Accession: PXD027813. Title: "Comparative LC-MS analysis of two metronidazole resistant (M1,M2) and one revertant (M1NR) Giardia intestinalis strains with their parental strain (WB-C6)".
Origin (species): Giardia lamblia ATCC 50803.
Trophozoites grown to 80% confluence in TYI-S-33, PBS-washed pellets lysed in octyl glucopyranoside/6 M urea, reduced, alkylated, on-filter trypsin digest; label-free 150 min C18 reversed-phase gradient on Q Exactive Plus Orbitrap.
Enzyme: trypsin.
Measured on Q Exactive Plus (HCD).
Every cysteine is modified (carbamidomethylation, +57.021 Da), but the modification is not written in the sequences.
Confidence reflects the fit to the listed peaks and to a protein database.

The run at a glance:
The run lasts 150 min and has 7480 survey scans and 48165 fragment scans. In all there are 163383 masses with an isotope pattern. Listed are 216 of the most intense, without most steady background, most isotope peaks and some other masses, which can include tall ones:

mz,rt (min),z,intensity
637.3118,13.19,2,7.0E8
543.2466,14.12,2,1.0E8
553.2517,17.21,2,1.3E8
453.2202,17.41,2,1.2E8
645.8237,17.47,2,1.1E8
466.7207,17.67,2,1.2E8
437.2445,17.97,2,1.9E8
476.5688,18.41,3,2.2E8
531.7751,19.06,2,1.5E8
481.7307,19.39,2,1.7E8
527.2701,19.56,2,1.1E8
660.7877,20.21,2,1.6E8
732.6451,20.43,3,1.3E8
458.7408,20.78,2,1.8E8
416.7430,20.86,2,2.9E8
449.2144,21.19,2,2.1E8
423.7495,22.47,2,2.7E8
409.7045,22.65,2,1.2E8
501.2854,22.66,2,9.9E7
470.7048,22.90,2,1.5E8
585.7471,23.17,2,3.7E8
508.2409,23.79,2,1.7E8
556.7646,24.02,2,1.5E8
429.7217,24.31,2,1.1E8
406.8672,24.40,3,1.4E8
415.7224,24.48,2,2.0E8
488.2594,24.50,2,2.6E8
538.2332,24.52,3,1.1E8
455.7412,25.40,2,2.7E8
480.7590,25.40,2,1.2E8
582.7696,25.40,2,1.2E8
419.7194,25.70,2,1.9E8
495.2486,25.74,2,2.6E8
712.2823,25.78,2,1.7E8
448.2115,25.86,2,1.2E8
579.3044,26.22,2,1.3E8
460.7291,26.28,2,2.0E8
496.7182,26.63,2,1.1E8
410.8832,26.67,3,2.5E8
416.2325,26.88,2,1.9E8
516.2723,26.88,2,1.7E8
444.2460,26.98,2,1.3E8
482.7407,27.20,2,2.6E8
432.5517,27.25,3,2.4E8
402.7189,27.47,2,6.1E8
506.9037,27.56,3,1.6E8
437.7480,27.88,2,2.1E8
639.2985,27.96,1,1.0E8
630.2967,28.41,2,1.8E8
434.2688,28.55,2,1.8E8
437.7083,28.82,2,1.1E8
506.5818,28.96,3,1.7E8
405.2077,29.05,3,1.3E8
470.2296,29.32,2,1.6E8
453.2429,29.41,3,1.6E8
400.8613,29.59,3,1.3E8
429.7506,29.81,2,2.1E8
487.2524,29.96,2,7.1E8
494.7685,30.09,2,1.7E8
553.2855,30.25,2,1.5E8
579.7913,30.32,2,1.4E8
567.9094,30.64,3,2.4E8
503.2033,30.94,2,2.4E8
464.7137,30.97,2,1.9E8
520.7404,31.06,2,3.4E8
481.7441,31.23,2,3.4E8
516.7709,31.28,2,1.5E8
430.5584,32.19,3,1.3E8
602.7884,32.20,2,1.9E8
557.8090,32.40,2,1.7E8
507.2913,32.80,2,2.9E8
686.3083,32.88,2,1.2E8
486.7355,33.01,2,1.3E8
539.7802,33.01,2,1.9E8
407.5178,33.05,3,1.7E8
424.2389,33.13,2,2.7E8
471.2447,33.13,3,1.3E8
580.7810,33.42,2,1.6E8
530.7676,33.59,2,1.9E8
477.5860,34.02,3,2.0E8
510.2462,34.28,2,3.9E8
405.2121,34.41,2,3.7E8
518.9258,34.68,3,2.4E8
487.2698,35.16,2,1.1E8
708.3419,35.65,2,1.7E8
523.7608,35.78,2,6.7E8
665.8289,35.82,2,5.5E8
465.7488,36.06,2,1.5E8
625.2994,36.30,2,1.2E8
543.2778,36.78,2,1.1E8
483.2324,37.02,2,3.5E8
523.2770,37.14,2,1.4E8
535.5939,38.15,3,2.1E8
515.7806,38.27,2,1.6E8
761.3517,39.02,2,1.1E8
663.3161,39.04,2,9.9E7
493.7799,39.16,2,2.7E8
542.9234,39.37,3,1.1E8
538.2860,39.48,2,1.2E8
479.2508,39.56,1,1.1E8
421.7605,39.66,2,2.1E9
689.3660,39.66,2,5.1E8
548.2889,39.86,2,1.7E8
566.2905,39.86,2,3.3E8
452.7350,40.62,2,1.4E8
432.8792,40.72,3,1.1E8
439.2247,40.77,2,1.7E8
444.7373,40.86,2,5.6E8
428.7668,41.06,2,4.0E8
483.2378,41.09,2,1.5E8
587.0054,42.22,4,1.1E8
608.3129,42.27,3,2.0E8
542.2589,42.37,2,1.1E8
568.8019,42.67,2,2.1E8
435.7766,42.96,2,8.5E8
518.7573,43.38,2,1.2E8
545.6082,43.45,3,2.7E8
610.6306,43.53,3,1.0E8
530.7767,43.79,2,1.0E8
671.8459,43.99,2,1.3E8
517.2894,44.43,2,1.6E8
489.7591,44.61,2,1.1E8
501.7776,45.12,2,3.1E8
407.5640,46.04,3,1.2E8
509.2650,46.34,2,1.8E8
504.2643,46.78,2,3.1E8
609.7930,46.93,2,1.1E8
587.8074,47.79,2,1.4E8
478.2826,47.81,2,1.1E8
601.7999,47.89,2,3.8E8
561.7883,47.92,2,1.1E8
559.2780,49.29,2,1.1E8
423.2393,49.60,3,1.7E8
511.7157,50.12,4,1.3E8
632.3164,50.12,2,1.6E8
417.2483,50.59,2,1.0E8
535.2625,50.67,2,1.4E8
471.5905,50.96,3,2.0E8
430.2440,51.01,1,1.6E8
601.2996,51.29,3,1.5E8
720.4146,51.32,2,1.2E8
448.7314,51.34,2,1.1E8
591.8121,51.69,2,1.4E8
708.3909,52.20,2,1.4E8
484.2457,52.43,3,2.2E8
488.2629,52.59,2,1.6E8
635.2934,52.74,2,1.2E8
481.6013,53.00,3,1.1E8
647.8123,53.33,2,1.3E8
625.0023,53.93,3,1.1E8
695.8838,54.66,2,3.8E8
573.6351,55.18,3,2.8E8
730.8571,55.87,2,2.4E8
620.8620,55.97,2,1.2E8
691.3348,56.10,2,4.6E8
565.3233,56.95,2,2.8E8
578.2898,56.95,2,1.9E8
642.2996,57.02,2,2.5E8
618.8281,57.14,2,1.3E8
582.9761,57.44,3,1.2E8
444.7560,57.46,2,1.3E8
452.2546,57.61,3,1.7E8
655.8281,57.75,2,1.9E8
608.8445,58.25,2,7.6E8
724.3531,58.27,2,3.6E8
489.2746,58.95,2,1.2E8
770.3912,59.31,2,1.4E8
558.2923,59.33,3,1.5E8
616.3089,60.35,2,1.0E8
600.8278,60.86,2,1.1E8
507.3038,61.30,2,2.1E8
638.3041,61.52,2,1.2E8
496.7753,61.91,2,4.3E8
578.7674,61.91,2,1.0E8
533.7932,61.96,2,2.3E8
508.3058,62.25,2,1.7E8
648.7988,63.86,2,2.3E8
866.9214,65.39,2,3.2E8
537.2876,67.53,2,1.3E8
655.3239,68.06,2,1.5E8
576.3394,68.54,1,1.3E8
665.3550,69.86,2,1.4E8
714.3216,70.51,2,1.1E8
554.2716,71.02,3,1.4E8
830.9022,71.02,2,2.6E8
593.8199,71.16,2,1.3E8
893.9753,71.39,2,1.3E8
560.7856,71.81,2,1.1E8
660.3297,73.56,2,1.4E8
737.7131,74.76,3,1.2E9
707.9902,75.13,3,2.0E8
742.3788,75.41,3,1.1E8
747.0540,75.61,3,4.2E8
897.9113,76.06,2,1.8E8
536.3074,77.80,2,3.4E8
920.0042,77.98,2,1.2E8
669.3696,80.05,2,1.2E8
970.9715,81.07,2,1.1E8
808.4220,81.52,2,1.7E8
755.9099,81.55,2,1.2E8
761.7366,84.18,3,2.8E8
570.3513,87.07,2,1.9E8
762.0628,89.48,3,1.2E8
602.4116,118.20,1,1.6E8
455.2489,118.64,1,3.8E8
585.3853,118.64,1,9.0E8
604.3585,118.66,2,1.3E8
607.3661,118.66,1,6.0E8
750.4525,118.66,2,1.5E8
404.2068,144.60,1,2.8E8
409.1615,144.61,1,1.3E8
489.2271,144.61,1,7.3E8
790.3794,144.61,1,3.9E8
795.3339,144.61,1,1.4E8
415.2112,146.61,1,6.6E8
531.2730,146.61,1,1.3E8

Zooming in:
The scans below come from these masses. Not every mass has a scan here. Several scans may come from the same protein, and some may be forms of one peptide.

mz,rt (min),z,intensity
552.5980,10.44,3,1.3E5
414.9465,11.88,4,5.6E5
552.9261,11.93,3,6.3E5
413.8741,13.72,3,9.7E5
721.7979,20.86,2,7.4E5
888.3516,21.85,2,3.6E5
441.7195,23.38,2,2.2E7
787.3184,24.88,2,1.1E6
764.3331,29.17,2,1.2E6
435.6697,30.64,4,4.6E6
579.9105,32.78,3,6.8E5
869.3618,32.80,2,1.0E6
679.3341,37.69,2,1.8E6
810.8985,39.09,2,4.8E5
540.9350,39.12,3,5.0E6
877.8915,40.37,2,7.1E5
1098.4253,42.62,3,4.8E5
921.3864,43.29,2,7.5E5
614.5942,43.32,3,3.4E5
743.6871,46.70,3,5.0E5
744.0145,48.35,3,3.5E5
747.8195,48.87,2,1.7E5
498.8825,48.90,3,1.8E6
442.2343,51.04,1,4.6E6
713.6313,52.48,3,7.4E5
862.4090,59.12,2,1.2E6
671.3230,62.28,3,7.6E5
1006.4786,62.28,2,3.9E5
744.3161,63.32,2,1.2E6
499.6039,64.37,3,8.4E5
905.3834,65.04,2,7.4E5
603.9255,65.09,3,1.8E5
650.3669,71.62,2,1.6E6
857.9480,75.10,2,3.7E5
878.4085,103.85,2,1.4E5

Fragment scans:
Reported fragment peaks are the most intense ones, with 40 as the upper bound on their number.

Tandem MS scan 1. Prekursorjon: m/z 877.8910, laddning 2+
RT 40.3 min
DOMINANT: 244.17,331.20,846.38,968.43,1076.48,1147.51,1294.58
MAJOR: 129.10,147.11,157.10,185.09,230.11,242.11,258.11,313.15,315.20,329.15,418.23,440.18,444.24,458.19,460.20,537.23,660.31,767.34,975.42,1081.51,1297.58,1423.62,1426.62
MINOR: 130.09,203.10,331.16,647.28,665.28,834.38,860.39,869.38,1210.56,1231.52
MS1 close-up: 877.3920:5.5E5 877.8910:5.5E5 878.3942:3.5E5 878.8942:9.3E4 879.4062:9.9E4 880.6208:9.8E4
Peaks accounted for: 147.11 is y1 +K, 331.20 is y3 +PS, 418.23 is y4 +S, 968.43 is y9, 1081.51 is y10 +L, 1210.56 is y11 +E, 1297.58 is y12 +S, 1426.62 is y13 +E, 834.38 is y16²⁺ +PGS, 185.09 is b2 +SP, 242.11 is b3 +G, 329.15 is b4 +S, 458.19 is b5 +E, 129.10 is y1-H2O, 130.09 is y1-NH3, 440.18 is b5-H2O, 157.10 is a2, 869.38 is parent-NH3²⁺
ID: SPGSESELSYDNASPSK, high
From: Tetratricopeptide repeat-containing protein (GL50803_0011100, A8B607)
Likely interfering peptide: TTQEFATEGETDEAPK/2 at m/z 877.39, with 203.10 is b2, 244.17 is y2, 315.20 is y3, 331.16 is b3, 444.24 is y4, 460.20 is b4, 846.38 is y8, 975.42 is y9, 1076.48 is y10, 1147.51 is y11, 1294.58 is y12, 1423.62 is y13

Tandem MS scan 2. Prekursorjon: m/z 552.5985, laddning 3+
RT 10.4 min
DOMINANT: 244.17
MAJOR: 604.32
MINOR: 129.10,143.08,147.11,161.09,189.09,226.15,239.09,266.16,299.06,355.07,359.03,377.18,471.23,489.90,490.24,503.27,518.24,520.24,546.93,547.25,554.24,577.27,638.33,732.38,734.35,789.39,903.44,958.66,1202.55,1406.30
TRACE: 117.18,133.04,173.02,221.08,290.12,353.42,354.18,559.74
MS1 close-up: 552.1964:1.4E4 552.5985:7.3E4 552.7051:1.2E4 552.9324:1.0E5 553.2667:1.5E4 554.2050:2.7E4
Peaks accounted for: 147.11 is y1 +K, 244.17 is y2 +P, 503.27 is y4 +CV, 604.32 is y5 +T, 732.38 is y6 +Q, 789.39 is y7 +G, 903.44 is y8 +N, 1202.55 is y11 +PSD, 734.35 is y13²⁺ +HK, 189.09 is b2 +ST, 638.33 is b6, 377.18 is b7²⁺ +D, 577.27 is b11²⁺, 129.10 is y1-H2O, 226.15 is y2-H2O, 518.24 is b10-NH3²⁺, 161.09 is a2, 546.93 is parent-NH3³⁺, 266.16 is internal HK, 133.04 is imm C(cam)
ID: STHKPSDNGQTCVPK, high
From: VSP (GL50803_0050070, A0A644F8G7)

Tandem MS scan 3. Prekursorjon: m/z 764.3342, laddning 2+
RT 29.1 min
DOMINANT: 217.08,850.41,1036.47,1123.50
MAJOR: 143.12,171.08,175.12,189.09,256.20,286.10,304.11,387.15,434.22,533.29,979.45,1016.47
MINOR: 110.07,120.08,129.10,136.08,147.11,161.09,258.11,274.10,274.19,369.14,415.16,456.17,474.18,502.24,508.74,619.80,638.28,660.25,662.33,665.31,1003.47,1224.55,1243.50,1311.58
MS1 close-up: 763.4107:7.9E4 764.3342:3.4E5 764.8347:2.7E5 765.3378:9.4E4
Peaks accounted for: 175.12 is y1 +R, 274.19 is y2 +V, 434.22 is y3 +C, 533.29 is y4 +V, 662.33 is y5 +E, 850.41 is y7 +ST, 979.45 is y8 +E, 1036.47 is y9 +G, 1123.50 is y10 +S, 1224.55 is y11 +T, 1311.58 is y12 +S, 217.08 is b2 +TD, 304.11 is b3 +S, 286.10 is b3-H2O, 387.15 is b4-H2O, 474.18 is b5-H2O, 660.25 is b7-H2O, 189.09 is a2, 274.10 is internal SGE
ID: TDSTSGESTEVCVR, high
From: High cysteine membrane protein Group 6 (GL50803_0015250, A8BP35)

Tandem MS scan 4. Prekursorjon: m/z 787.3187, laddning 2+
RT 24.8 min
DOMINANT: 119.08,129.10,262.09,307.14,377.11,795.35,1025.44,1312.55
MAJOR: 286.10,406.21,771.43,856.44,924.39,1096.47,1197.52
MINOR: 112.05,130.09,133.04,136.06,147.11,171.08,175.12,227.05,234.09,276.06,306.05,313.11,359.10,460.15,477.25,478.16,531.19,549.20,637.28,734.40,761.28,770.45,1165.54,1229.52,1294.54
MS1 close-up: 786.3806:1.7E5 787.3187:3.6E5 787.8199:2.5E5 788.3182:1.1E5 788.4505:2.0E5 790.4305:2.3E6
Peaks accounted for: 147.11 is y1 +K, 307.14 is y2 +C, 406.21 is y3 +V, 477.25 is y4 +A, 637.28 is y5 +C, 795.35 is y7 +GT, 924.39 is y8 +E, 1025.44 is y9 +T, 1096.47 is y10 +A, 1197.52 is y11 +T, 1312.55 is y12 +D, 262.09 is b2 +TC, 377.11 is b3 +D, 478.16 is b4 +T, 549.20 is b5 +A, 129.10 is y1-H2O, 130.09 is y1-NH3, 1294.54 is y12-H2O, 359.10 is b3-H2O, 460.15 is b4-H2O, 531.19 is b5-H2O, 761.28 is b7-H2O, 234.09 is a2, 276.06 is internal CD, 133.04 is imm C(cam)
ID: TCDTATEGTCAVCK, high
From: High cysteine membrane protein Group 6 (GL50803_0015250, A8BP35)

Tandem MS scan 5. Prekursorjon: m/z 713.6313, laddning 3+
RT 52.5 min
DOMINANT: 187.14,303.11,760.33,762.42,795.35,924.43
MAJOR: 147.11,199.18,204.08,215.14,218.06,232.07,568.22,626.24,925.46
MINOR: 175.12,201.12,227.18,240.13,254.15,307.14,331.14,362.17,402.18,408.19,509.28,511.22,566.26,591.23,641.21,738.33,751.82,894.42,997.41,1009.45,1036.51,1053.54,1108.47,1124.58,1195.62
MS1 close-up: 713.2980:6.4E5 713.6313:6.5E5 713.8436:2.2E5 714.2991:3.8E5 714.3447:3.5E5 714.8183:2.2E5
Peaks accounted for: 147.11 is y1 +K, 307.14 is y2 +C, 408.19 is y3 +T, 568.22 is y4 +C, 738.33 is y6 +GI, 795.35 is y7 +G, 894.42 is y8 +V, 1009.45 is y9 +D, 760.33 is y14²⁺, 218.06 is b2 +GC, 331.14 is b3 +I, 402.18 is b4 +A, 751.82 is y14-NH3²⁺, 511.22 is internal PPNSD, 626.24 is internal PPNSDD
ID: GCIAGCPPNSDDVGGICTCK with an M+1 precursor, high
From: VSP (GL50803_0050070, A0A644F8G7)

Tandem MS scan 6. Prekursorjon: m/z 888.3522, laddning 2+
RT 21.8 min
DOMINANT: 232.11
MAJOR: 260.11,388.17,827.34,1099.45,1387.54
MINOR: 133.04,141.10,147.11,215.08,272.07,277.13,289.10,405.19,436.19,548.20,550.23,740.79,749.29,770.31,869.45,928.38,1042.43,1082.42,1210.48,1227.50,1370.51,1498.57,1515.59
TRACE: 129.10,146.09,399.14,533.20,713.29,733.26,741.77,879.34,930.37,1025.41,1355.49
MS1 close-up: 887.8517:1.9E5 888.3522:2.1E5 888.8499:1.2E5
Peaks accounted for: 147.11 is y1 +K, 436.19 is y3 +CE, 550.23 is y4 +N, 713.29 is y5 +Y, 770.31 is y6 +G, 827.34 is y7 +G, 928.38 is y8 +T, 1042.43 is y9 +N, 1099.45 is y10 +G, 1227.50 is y11 +Q, 1387.54 is y12 +C, 1515.59 is y13 +Q, 260.11 is b2 +CV, 388.17 is b3 +Q, 548.20 is b4 +C, 129.10 is y1-H2O, 533.20 is y4-NH3, 1025.41 is y9-NH3, 1082.42 is y10-NH3, 1210.48 is y11-NH3, 1370.51 is y12-NH3, 1498.57 is y13-NH3, 749.29 is y13-H2O²⁺, 133.04 is a1, 232.11 is a2, 879.34 is parent-NH3²⁺, 289.10 is internal QC
ID: CVQCQGNTGGYNCEK with an M+1 precursor, high
From: High cysteine membrane protein Group 6 (GL50803_0015250, A8BP35)

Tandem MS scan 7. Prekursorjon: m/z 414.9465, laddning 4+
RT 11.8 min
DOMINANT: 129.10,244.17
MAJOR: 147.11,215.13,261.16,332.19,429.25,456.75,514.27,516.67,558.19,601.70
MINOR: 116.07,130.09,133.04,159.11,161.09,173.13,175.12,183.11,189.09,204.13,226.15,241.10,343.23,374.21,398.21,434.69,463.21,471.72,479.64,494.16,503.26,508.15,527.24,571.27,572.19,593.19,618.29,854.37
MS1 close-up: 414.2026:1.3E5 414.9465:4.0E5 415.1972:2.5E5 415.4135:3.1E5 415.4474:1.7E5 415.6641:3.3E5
Against scan 2, the neutral mass is about 0.98 Da heavier. Shared peaks include scan 2's b2, y1, y2 and y4.
Peaks accounted for: 147.11 is y1 +K, 244.17 is y2 +P, 343.23 is y3 +V, 503.26 is y4 +C, 189.09 is b2 +ST, 434.69 is b8²⁺, 463.21 is b9²⁺ +G, 527.24 is b10²⁺ +Q, 129.10 is y1-H2O, 130.09 is y1-NH3, 226.15 is y2-H2O, 161.09 is a2, 133.04 is imm C(cam)
ID: STHKPSDN(deam)GQTCVPK, fairly high
From: VSP (GL50803_0050070, A0A644F8G7)

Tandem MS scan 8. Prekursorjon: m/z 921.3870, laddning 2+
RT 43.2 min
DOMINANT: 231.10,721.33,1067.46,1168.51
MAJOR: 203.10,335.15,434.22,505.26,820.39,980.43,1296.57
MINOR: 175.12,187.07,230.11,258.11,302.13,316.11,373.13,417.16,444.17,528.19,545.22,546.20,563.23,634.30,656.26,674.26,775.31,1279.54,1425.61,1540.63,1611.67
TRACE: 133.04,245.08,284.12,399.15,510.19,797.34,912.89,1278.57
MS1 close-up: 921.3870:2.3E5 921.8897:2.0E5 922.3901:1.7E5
Peaks accounted for: 175.12 is y1 +R, 335.15 is y2 +C, 434.22 is y3 +V, 505.26 is y4 +A, 634.30 is y5 +E, 721.33 is y6 +S, 820.39 is y7 +V, 980.43 is y8 +C, 1067.46 is y9 +S, 1168.51 is y10 +T, 1296.57 is y11 +Q, 1425.61 is y12 +E, 1540.63 is y13 +D, 1611.67 is y14 +A, 231.10 is b2 +TE, 302.13 is b3 +A, 417.16 is b4 +D, 546.20 is b5 +E, 674.26 is b6 +Q, 775.31 is b7 +T, 1279.54 is y11-NH3, 797.34 is y14-H2O²⁺, 284.12 is b3-H2O, 399.15 is b4-H2O, 528.19 is b5-H2O, 656.26 is b6-H2O, 203.10 is a2, 187.07 is internal AD, 230.11 is internal QT, 245.08 is internal DE, 258.11 is internal EQ, 316.11 is internal EAD, 373.13 is internal DEQ, 444.17 is internal ADEQ, 133.04 is imm C(cam)
ID: TEADEQTSCVSEAVCR, high
From: VSP with INR (GL50803_00112208, E2RU54)

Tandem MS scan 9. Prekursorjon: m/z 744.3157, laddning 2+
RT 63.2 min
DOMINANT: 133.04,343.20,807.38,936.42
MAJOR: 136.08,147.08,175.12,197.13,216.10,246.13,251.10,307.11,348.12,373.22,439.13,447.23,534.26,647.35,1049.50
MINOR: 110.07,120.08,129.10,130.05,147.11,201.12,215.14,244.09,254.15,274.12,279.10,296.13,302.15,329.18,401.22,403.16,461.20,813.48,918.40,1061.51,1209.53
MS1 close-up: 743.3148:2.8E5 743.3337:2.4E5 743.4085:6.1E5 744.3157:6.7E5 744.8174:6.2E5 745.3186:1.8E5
Peaks accounted for: 175.12 is y1 +R, 447.23 is y4 +GTN, 534.26 is y5 +S, 647.35 is y6 +L, 807.38 is y7 +C, 936.42 is y8 +E, 1049.50 is y9 +L, 1209.53 is y10 +C, 279.10 is b2 +DY, 439.13 is b3 +C, 918.40 is y8-H2O, 251.10 is a2, 201.12 is internal LS, 216.10 is internal TN, 246.13 is internal CL-CO, 274.12 is internal CL, 403.16 is internal CLE, 133.04 is imm C(cam), 136.08 is imm Y
ID: DYCLECLSGTNR, high
From: High cysteine membrane protein Group 6 (GL50803_0015250, A8BP35)

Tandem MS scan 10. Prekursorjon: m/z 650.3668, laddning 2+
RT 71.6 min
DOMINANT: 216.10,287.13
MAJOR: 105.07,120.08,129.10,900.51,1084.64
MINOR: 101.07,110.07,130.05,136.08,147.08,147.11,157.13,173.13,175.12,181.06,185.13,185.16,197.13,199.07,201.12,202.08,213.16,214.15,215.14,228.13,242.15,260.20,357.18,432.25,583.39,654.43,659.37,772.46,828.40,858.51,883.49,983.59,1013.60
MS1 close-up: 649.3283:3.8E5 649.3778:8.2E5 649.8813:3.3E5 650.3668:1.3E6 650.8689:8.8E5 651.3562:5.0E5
Peaks accounted for: 147.11 is y1 +K, 260.20 is y2 +L, 432.25 is y4 +GD, 659.37 is y6 +NI, 772.46 is y7 +I, 900.51 is y8 +Q, 1013.60 is y9 +I, 1084.64 is y10 +A, 216.10 is b2 +SQ, 287.13 is b3 +A, 129.10 is y1-H2O, 883.49 is y8-NH3, 199.07 is b2-NH3, 157.13 is internal AI-CO, 185.13 is internal AI, 214.15 is internal IQ-CO, 228.13 is internal IN, 242.15 is internal IQ, 101.07 is imm Q
ID: SQAIQINIGDLK, high
From: Dipeptidyl peptidase 1 (GL50803_008741, A8B4X1)

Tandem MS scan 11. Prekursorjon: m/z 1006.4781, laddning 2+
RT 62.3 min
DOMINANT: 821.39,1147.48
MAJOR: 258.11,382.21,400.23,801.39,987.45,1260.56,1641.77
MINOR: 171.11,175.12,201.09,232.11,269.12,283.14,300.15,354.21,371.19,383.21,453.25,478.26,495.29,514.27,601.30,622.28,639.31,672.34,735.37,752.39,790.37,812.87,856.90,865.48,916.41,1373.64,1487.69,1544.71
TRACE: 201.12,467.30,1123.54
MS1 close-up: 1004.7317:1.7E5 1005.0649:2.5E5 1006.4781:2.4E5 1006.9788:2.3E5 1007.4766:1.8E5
Peaks accounted for: 175.12 is y1 +R, 400.23 is y4 +PGA, 514.27 is y5 +N, 601.30 is y6 +S, 672.34 is y7 +A, 801.39 is y8 +E, 916.41 is y9 +D, 987.45 is y10 +A, 1147.48 is y11 +C, 1260.56 is y12 +I, 1373.64 is y13 +L, 1487.69 is y14 +N, 1544.71 is y15 +G, 1641.77 is y16 +P, 821.39 is y16²⁺, 856.90 is y17²⁺ +A, 171.11 is b2 +IG, 300.15 is b3 +E, 371.19 is b4 +A, 639.31 is b7 +PGN, 752.39 is b8 +L, 865.48 is b9 +I, 383.21 is y4-NH3, 812.87 is y16-NH3²⁺, 622.28 is b7-NH3, 735.37 is b8-NH3, 201.09 is internal EA, 258.11 is internal GEA, 269.12 is internal PGN, 382.21 is internal PGNL, 495.29 is internal PGNLI
ID: IGEAPGNLICADEASNPGAR, high
From: VSP with INR (GL50803_00112208, E2RU54)

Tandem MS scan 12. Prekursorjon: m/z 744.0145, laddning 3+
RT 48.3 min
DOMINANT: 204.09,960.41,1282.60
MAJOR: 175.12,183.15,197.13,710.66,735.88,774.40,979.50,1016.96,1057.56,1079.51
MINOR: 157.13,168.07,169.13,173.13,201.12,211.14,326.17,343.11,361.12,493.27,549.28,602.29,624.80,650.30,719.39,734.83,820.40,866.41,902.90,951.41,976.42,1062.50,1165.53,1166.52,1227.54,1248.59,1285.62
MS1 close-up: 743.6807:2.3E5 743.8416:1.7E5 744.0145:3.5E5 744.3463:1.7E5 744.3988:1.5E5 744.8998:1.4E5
Peaks accounted for: 650.30 is y6, 820.40 is y8 +AV, 902.90 is y17²⁺, 960.41 is y18²⁺ +N(deam), 1016.96 is y19²⁺ +I, 710.66 is y20³⁺ +P, 197.13 is b2 +VP, 951.41 is y18-H2O²⁺, 169.13 is a2, 326.17 is internal PIN(deam)
ID: VPIN(deam)GICTAHSEEAVTNAGCK with an M+1 precursor, fairly high
From: VSP with INR (GL50803_00112208, E2RU54)

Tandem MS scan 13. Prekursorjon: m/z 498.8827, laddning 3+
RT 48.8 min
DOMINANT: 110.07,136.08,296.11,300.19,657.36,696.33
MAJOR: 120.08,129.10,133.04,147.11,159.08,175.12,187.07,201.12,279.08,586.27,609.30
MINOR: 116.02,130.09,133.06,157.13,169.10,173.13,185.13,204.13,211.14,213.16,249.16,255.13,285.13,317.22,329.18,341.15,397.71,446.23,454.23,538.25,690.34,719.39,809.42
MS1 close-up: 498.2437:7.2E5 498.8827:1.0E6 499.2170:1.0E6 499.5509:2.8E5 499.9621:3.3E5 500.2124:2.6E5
Peaks accounted for: 147.11 is y1 +K, 204.13 is y2 +G, 317.22 is y3 +L, 657.36 is y6 +PNE, 329.18 is y6²⁺, 397.71 is y7²⁺ +H, 586.27 is y10²⁺ +DDF, 129.10 is y1-H2O, 130.09 is y1-NH3, 300.19 is y3-NH3, 133.04 is a1, 296.11 is a2, 285.13 is internal FH, 341.15 is internal PNE, 454.23 is internal PNEL, 110.07 is imm H, 120.08 is imm F, 136.08 is imm Y
ID: CYDDFHPNELGK, high
From: High cysteine membrane protein Group 6 (GL50803_0015250, A8BP35)

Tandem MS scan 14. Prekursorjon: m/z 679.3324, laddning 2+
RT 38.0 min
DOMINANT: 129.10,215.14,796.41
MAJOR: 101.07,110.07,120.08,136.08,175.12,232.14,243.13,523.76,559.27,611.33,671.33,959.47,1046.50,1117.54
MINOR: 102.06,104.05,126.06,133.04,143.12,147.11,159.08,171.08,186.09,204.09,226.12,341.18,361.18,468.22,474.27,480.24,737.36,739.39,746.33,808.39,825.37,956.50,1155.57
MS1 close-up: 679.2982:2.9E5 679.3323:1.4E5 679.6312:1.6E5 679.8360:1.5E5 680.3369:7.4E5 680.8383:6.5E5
Peaks accounted for: 147.11 is y1 +K, 956.50 is y9, 159.08 is b2 +TG, 129.10 is y1-H2O, 671.33 is y6-H2O, 101.07 is imm Q, 102.06 is imm E
ID: TGQDGPLLDNEAK, fairly high
From: Tetratricopeptide repeat-containing protein (GL50803_0011100, A8B607)

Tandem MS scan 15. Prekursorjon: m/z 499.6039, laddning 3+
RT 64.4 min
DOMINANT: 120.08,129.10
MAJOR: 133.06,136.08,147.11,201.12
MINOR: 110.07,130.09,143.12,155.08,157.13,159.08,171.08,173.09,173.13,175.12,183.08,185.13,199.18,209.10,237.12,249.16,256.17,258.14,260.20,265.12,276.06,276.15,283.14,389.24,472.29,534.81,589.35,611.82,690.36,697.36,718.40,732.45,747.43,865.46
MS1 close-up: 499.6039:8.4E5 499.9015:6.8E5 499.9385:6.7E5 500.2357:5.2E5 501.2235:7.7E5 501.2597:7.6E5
Peaks accounted for: 147.11 is y1 +K, 260.20 is y2 +L, 747.43 is y7, 534.81 is y10²⁺ +AHL, 129.10 is y1-H2O, 130.09 is y1-NH3, 183.08 is b2-H2O, 173.09 is a2, 110.07 is imm H
ID: EADIAHLTDATVLK, fairly high
From: Tetratricopeptide repeat-containing protein (GL50803_0011100, A8B607)
Likely interfering peptide: DCDNKFESLLEK/3 at m/z 499.90, with 276.06 is b2, 276.15 is y2, 389.24 is y3, 589.35 is y5, 718.40 is y6, 865.46 is y7

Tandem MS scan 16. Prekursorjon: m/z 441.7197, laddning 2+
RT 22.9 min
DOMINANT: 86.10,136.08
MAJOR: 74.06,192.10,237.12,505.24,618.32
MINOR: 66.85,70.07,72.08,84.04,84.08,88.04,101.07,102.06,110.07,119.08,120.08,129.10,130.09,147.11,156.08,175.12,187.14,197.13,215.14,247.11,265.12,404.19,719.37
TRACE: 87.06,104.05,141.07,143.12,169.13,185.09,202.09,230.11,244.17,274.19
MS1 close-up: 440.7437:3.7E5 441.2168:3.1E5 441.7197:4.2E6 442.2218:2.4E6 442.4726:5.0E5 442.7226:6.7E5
Peaks accounted for: 175.12 is y1 +R, 404.19 is y3 +ND, 505.24 is y4 +T, 618.32 is y5 +I, 719.37 is y6 +T, 265.12 is b2 +YT, 247.11 is b2-H2O, 237.12 is a2, 187.14 is internal TI-CO, 197.13 is internal TI-H2O, 215.14 is internal TI, 74.06 is imm T, 86.10 is imm L/I, 87.06 is imm N, 88.04 is imm D, 136.08 is imm Y
ID: YTITNDR, high
From: Dipeptidyl peptidase 1 (GL50803_008741, A8B4X1)

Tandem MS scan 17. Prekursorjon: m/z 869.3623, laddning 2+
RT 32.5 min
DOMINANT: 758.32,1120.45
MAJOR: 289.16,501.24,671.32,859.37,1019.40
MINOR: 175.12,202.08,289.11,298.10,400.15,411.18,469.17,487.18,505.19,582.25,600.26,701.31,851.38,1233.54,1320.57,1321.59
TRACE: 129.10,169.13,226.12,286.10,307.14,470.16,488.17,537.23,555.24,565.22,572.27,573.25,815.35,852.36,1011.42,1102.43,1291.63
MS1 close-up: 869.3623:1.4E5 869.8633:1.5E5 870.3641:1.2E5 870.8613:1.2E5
Peaks accounted for: 175.12 is y1 +R, 289.16 is y2 +N, 501.24 is y4 +PD, 758.32 is y6 +PC, 859.37 is y7 +T, 1019.40 is y8 +C, 1120.45 is y9 +T, 1233.54 is y10 +I, 1320.57 is y11 +S, 505.19 is b5, 1102.43 is y9-H2O, 286.10 is b3-H2O, 400.15 is b4-H2O, 487.18 is b5-H2O, 600.26 is b6-H2O, 701.31 is b7-H2O, 202.08 is internal SN, 289.11 is internal SSN
ID: ESSNSITCTPCPDNR, high
From: High cysteine membrane protein Group 6 (GL50803_0015250, A8BP35)

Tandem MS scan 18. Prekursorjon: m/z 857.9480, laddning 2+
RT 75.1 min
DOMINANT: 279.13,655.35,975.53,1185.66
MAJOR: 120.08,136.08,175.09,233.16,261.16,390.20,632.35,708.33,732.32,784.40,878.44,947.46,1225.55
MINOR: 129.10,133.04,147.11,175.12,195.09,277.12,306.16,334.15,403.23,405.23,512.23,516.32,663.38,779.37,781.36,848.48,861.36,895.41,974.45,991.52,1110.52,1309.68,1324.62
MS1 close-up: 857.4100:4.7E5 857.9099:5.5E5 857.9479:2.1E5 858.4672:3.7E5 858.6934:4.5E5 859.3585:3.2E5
Peaks accounted for: none
ID: no peptide assigned

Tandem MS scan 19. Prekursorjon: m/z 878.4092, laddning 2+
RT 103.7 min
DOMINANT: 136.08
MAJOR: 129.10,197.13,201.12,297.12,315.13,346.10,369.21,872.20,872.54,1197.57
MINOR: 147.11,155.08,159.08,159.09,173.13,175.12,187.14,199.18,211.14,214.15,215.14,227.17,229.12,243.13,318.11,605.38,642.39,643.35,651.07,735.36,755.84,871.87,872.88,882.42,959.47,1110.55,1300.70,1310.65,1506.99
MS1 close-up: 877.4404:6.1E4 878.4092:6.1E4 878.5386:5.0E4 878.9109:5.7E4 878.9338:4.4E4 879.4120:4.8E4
Peaks accounted for: 147.11 is y1 +K, 735.36 is y7, 882.42 is y8 +F, 1197.57 is y11 +SDL, 1310.65 is y12 +L, 315.13 is b3 +EAN, 129.10 is y1-H2O, 297.12 is b3-H2O
ID: EANMLSDLFTSVDADK, fairly high
From: Uncharacterized protein (GL50803_0017123, D3KG55)

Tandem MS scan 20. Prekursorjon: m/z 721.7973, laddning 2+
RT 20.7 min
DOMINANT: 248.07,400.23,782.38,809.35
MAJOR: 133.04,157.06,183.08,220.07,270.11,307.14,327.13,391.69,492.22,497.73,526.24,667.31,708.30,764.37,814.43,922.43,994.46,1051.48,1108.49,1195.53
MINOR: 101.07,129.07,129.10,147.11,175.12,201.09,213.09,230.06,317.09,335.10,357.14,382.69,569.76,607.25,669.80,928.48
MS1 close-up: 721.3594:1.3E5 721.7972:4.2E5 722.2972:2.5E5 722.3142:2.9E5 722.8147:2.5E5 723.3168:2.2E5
Peaks accounted for: 147.11 is y1 +K, 307.14 is y2 +C, 492.22 is y4 +GQ, 607.25 is y5 +D, 708.30 is y6 +T, 809.35 is y7 +T, 922.43 is y8 +L, 1051.48 is y9 +E, 526.24 is y9²⁺, 1108.49 is y10 +G, 1195.53 is y11 +S, 248.07 is b2 +CS, 335.10 is b3 +S, 129.10 is y1-H2O, 230.06 is b2-H2O, 317.09 is b3-H2O, 133.04 is a1, 220.07 is a2, 101.07 is imm Q
ID: CSSGELTTDGQCK, high
From: High cysteine membrane protein Group 6 (GL50803_0015250, A8BP35)

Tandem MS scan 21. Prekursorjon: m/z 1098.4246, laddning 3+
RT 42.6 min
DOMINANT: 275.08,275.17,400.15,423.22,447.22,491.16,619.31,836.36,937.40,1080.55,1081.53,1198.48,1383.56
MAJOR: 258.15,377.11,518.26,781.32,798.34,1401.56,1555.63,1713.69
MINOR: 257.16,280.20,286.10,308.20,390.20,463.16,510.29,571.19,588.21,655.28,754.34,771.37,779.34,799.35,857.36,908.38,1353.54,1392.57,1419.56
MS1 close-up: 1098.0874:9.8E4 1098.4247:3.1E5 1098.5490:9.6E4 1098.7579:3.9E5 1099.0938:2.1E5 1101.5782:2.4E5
Peaks accounted for: 275.17 is y2 +QK, 390.20 is y3 +D, 447.22 is y4 +G, 518.26 is y5 +A, 619.31 is y6 +T, 779.34 is y7 +C, 836.36 is y8 +G, 937.40 is y9 +T, 1198.48 is y11 +TC, 1383.56 is y13 +GQ, 1555.63 is y15 +GD, 1713.69 is y17 +GT, 1401.56 is y27²⁺, 377.11 is b3 +TDC, 491.16 is b4 +N, 588.21 is b5 +P, 798.34 is b7 +PI, 257.16 is y2-H2O, 258.15 is y2-NH3, 571.19 is b5-NH3, 781.32 is b7-NH3, 463.16 is a4, 275.08 is internal CN, 308.20 is internal PPI, 423.22 is internal PPID
ID: TDCNPPIDGCSTCTGTGDGQTCTGCTAGDQK with an M+1 precursor, high
From: VSP (GL50803_0050070, A0A644F8G7)

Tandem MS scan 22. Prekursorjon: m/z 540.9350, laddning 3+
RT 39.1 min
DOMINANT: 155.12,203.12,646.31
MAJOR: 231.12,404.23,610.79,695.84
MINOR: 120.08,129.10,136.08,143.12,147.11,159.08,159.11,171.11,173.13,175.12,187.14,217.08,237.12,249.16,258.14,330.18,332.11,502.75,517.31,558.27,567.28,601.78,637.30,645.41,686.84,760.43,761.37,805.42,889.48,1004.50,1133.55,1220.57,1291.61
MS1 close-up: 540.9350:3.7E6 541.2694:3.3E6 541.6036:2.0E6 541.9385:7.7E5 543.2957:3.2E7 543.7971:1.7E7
Peaks accounted for: 175.12 is y1 +R, 404.23 is y4 +GAT, 517.31 is y5 +L, 645.41 is y6 +K, 760.43 is y7 +D, 889.48 is y8 +E, 1004.50 is y9 +D, 502.75 is y9²⁺, 1133.55 is y10 +E, 567.28 is y10²⁺, 1220.57 is y11 +S, 610.79 is y11²⁺, 1291.61 is y12 +A, 646.31 is y12²⁺, 695.84 is y13²⁺ +V, 761.37 is y14²⁺ +M, 231.12 is b2 +VM, 330.18 is b3 +V, 558.27 is y10-H2O²⁺, 601.78 is y11-H2O²⁺, 637.30 is y12-H2O²⁺, 686.84 is y13-H2O²⁺, 203.12 is a2, 143.12 is internal VA-CO, 159.08 is internal AS, 171.11 is internal VA, 217.08 is internal SE, 258.14 is internal VAS, 332.11 is internal SED
ID: VMVASEDEDKLGATR, high
From: Dipeptidyl peptidase 1 (GL50803_008741, A8B4X1)

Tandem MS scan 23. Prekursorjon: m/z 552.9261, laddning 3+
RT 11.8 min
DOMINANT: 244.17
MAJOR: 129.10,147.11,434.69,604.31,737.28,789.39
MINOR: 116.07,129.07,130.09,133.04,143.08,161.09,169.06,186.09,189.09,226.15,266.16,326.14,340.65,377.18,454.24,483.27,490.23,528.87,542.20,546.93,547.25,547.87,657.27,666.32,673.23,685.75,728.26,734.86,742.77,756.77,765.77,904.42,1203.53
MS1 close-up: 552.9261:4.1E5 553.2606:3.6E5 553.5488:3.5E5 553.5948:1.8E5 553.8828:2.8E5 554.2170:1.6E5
The same neutral mass as scan 7, at another charge and at about the same time. Recurring here: that scan's b2, b8²⁺, y1 and y2.
Peaks accounted for: 147.11 is y1 +K, 244.17 is y2 +P, 604.31 is y5 +TCV, 789.39 is y7 +GQ, 904.42 is y8 +N(deam), 1203.53 is y11 +PSD, 666.32 is y12²⁺ +K, 490.23 is y13³⁺ +H, 189.09 is b2 +ST, 326.14 is b3 +H, 454.24 is b4 +K, 377.18 is b7²⁺ +PSD, 434.69 is b8²⁺ +N(deam), 129.10 is y1-H2O, 130.09 is y1-NH3, 226.15 is y2-H2O, 161.09 is a2, 546.93 is parent-H2O³⁺, 547.25 is parent-NH3³⁺, 186.09 is internal GQ, 266.16 is internal HK, 133.04 is imm C(cam)
ID: STHKPSDN(deam)GQTCVPK, high
From: VSP (GL50803_0050070, A0A644F8G7)

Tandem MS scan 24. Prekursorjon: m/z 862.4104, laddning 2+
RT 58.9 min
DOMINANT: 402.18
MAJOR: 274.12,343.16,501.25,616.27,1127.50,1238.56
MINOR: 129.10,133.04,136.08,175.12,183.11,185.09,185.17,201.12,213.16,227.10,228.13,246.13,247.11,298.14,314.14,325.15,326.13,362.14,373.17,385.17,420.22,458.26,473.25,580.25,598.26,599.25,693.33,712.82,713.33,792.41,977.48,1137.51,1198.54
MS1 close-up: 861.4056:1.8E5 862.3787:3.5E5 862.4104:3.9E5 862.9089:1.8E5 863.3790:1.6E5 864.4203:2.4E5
Peaks accounted for: 175.12 is y1 +R, 420.22 is y4 +SGT, 580.25 is y5 +C, 693.33 is y6 +L, 792.41 is y7 +V, 977.48 is y9 +NA, 1137.51 is y10 +C, 1238.56 is y11 +T, 201.12 is b2 +LS, 373.17 is b4 +DG, 183.11 is b2-H2O, 298.14 is b3-H2O, 133.04 is imm C(cam)
ID: LSDGITCNAVLCSGTR, high
From: High cysteine membrane protein Group 6 (GL50803_0015250, A8BP35)

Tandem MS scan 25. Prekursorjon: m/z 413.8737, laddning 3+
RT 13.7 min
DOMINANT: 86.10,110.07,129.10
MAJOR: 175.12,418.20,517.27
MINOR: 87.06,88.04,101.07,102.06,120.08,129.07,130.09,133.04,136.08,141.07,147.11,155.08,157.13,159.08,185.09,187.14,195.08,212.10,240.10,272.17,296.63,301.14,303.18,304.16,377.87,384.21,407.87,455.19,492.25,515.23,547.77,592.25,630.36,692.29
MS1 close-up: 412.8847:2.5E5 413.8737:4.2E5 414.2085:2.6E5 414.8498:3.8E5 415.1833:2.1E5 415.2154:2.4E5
Peaks accounted for: 175.12 is y1 +R, 304.16 is y2 +E, 418.20 is y3 +N, 517.27 is y4 +V, 630.36 is y5 +L, 384.21 is y6²⁺ +H, 492.25 is y8²⁺ +SE, 547.77 is y9-NH3²⁺, 240.10 is b2-NH3, 455.19 is b4-H2O, 592.25 is b5-H2O, 296.63 is b5-H2O²⁺, 101.07 is a1, 407.87 is parent-H2O³⁺, 86.10 is imm L/I, 87.06 is imm N, 102.06 is imm E, 110.07 is imm H
ID: QQSEHLVNER, high
From: Structural maintenance of chromosomes protein (GL50803_0017465, A8B9Q0)

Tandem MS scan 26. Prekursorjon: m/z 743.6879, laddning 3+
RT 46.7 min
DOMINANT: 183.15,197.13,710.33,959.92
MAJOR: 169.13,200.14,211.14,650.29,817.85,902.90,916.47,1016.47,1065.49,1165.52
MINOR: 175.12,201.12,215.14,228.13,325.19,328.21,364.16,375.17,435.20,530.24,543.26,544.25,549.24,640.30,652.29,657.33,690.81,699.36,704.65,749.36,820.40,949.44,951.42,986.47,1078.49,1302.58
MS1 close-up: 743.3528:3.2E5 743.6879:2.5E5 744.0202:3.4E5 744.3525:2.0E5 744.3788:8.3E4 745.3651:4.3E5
Peaks accounted for: 364.16 is y3 +GCK, 435.20 is y4 +A, 549.24 is y5 +N, 650.29 is y6 +T, 749.36 is y7 +V, 820.40 is y8 +A, 949.44 is y9 +E, 1078.49 is y10 +E, 1165.52 is y11 +S, 1302.58 is y12 +H, 817.85 is y15²⁺ +CTA, 902.90 is y17²⁺ +GI, 959.92 is y18²⁺ +N, 1016.47 is y19²⁺ +I, 710.33 is y20³⁺ +P, 197.13 is b2 +VP, 951.42 is y18-NH3²⁺, 169.13 is a2, 183.15 is internal PI-CO, 200.14 is internal IN-CO, 201.12 is internal VT, 211.14 is internal PI, 228.13 is internal IN, 325.19 is internal PIN, 375.17 is internal ICT
ID: VPINGICTAHSEEAVTNAGCK with an M+1 precursor, high
From: VSP with INR (GL50803_00112208, E2RU54)

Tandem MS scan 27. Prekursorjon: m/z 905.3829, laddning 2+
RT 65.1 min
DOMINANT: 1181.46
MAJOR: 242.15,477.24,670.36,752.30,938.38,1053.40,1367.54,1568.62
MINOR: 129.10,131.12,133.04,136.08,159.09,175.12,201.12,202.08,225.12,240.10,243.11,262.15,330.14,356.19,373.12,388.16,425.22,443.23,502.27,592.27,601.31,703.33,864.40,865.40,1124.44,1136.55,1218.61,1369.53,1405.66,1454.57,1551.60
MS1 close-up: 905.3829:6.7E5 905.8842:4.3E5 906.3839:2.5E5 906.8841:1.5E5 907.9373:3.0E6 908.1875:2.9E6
Peaks accounted for: 175.12 is y1 +R, 262.15 is y2 +S, 477.24 is y5 +GGT, 592.27 is y6 +D, 752.30 is y7 +C, 938.38 is y8 +W, 1053.40 is y9 +D, 1124.44 is y10 +A, 1181.46 is y11 +G, 1367.54 is y12 +W, 1454.57 is y13 +S, 1568.62 is y14 +N, 242.15 is b2 +IQ, 356.19 is b3 +N, 443.23 is b4 +S, 1551.60 is y14-NH3, 225.12 is b2-NH3, 425.22 is b4-H2O, 202.08 is internal NS, 243.11 is internal QN, 330.14 is internal QNS, 388.16 is internal NSW, 133.04 is imm C(cam), 159.09 is imm W
ID: IQNSWGADWCDGGTSR, high
From: Dipeptidyl peptidase 1 (GL50803_008741, A8B4X1)

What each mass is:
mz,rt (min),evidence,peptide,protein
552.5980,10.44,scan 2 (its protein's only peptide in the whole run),STHKPSDNGQTCVPK,VSP (A0A644F8G7) (rests on one peptide)
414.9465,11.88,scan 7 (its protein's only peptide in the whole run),STHKPSDN(deam)GQTCVPK,VSP (A0A644F8G7) (rests on one peptide)
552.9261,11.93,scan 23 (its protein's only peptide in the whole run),STHKPSDN(deam)GQTCVPK,VSP (A0A644F8G7) (rests on one peptide)
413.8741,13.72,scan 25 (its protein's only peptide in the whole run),QQSEHLVNER,Structural maintenance of chromosomes protein (A8B9Q0) (rests on one peptide)
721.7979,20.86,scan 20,CSSGELTTDGQCK,High cysteine membrane protein Group 6 (A8BP35)
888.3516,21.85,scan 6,CVQCQGNTGGYNCEK with an M+1 precursor,High cysteine membrane protein Group 6 (A8BP35)
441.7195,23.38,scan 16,YTITNDR,Dipeptidyl peptidase 1 (A8B4X1)
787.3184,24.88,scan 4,TCDTATEGTCAVCK,High cysteine membrane protein Group 6 (A8BP35)
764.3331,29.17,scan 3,TDSTSGESTEVCVR,High cysteine membrane protein Group 6 (A8BP35)
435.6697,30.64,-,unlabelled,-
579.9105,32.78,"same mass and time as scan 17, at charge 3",ESSNSITCTPCPDNR,High cysteine membrane protein Group 6 (A8BP35)
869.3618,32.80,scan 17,ESSNSITCTPCPDNR,High cysteine membrane protein Group 6 (A8BP35)
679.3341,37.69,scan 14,TGQDGPLLDNEAK,Tetratricopeptide repeat-containing protein (A8B607)
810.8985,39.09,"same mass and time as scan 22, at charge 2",VMVASEDEDKLGATR,Dipeptidyl peptidase 1 (A8B4X1)
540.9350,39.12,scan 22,VMVASEDEDKLGATR,Dipeptidyl peptidase 1 (A8B4X1)
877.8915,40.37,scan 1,SPGSESELSYDNASPSK,Tetratricopeptide repeat-containing protein (A8B607)
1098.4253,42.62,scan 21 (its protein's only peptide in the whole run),TDCNPPIDGCSTCTGTGDGQTCTGCTAGDQK with an M+1 precursor,VSP (A0A644F8G7) (rests on one peptide)
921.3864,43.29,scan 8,TEADEQTSCVSEAVCR,VSP with INR (E2RU54)
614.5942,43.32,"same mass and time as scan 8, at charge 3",TEADEQTSCVSEAVCR,VSP with INR (E2RU54)
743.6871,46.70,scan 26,VPINGICTAHSEEAVTNAGCK with an M+1 precursor,VSP with INR (E2RU54)
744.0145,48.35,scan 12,VPIN(deam)GICTAHSEEAVTNAGCK with an M+1 precursor,VSP with INR (E2RU54)
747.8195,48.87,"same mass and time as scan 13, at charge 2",CYDDFHPNELGK,High cysteine membrane protein Group 6 (A8BP35)
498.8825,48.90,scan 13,CYDDFHPNELGK,High cysteine membrane protein Group 6 (A8BP35)
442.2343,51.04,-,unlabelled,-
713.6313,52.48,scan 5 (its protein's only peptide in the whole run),GCIAGCPPNSDDVGGICTCK with an M+1 precursor,VSP (A0A644F8G7) (rests on one peptide)
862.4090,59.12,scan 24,LSDGITCNAVLCSGTR,High cysteine membrane protein Group 6 (A8BP35)
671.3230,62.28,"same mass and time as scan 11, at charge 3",IGEAPGNLICADEASNPGAR,VSP with INR (E2RU54)
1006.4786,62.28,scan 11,IGEAPGNLICADEASNPGAR,VSP with INR (E2RU54)
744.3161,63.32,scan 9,DYCLECLSGTNR,High cysteine membrane protein Group 6 (A8BP35)
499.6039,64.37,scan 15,EADIAHLTDATVLK,Tetratricopeptide repeat-containing protein (A8B607)
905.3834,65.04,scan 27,IQNSWGADWCDGGTSR,Dipeptidyl peptidase 1 (A8B4X1)
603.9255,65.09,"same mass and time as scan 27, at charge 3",IQNSWGADWCDGGTSR,Dipeptidyl peptidase 1 (A8B4X1)
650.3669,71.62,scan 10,SQAIQINIGDLK,Dipeptidyl peptidase 1 (A8B4X1)
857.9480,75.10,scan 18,unlabelled,-
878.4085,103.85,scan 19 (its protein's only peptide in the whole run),EANMLSDLFTSVDADK,Uncharacterized protein (D3KG55) (rests on one peptide)

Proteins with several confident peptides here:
- Scans 1, 14 and 15: 3 peptides of Tetratricopeptide repeat-containing protein (GL50803_0011100, A8B607). These scans cover residues 550-562, 922-938 and 1047-1060 of its 1822 residues.
- Scans 2, 5, 7, 21 and 23: 3 peptides of VSP (GL50803_0050070, A0A644F8G7). These scans cover residues 21-51 and 58-92 of its 2293 residues.
- Scans 3, 4, 6, 9, 13, 17, 20 and 24: 8 peptides of High cysteine membrane protein Group 6 (GL50803_0015250, A8BP35). These scans cover residues 128-141, 176-187, 191-217, 254-284 and 523-549 of its 623 residues.
- Scans 8, 11, 12 and 26: 3 peptides of VSP with INR (GL50803_00112208, E2RU54). These scans cover residues 46-66, 97-116 and 220-235 of its 596 residues.
- Scans 10, 16, 22 and 27: 4 peptides of Dipeptidyl peptidase 1 (GL50803_008741, A8B4X1). These scans cover residues 40-46, 85-96, 265-279 and 442-457 of its 561 residues.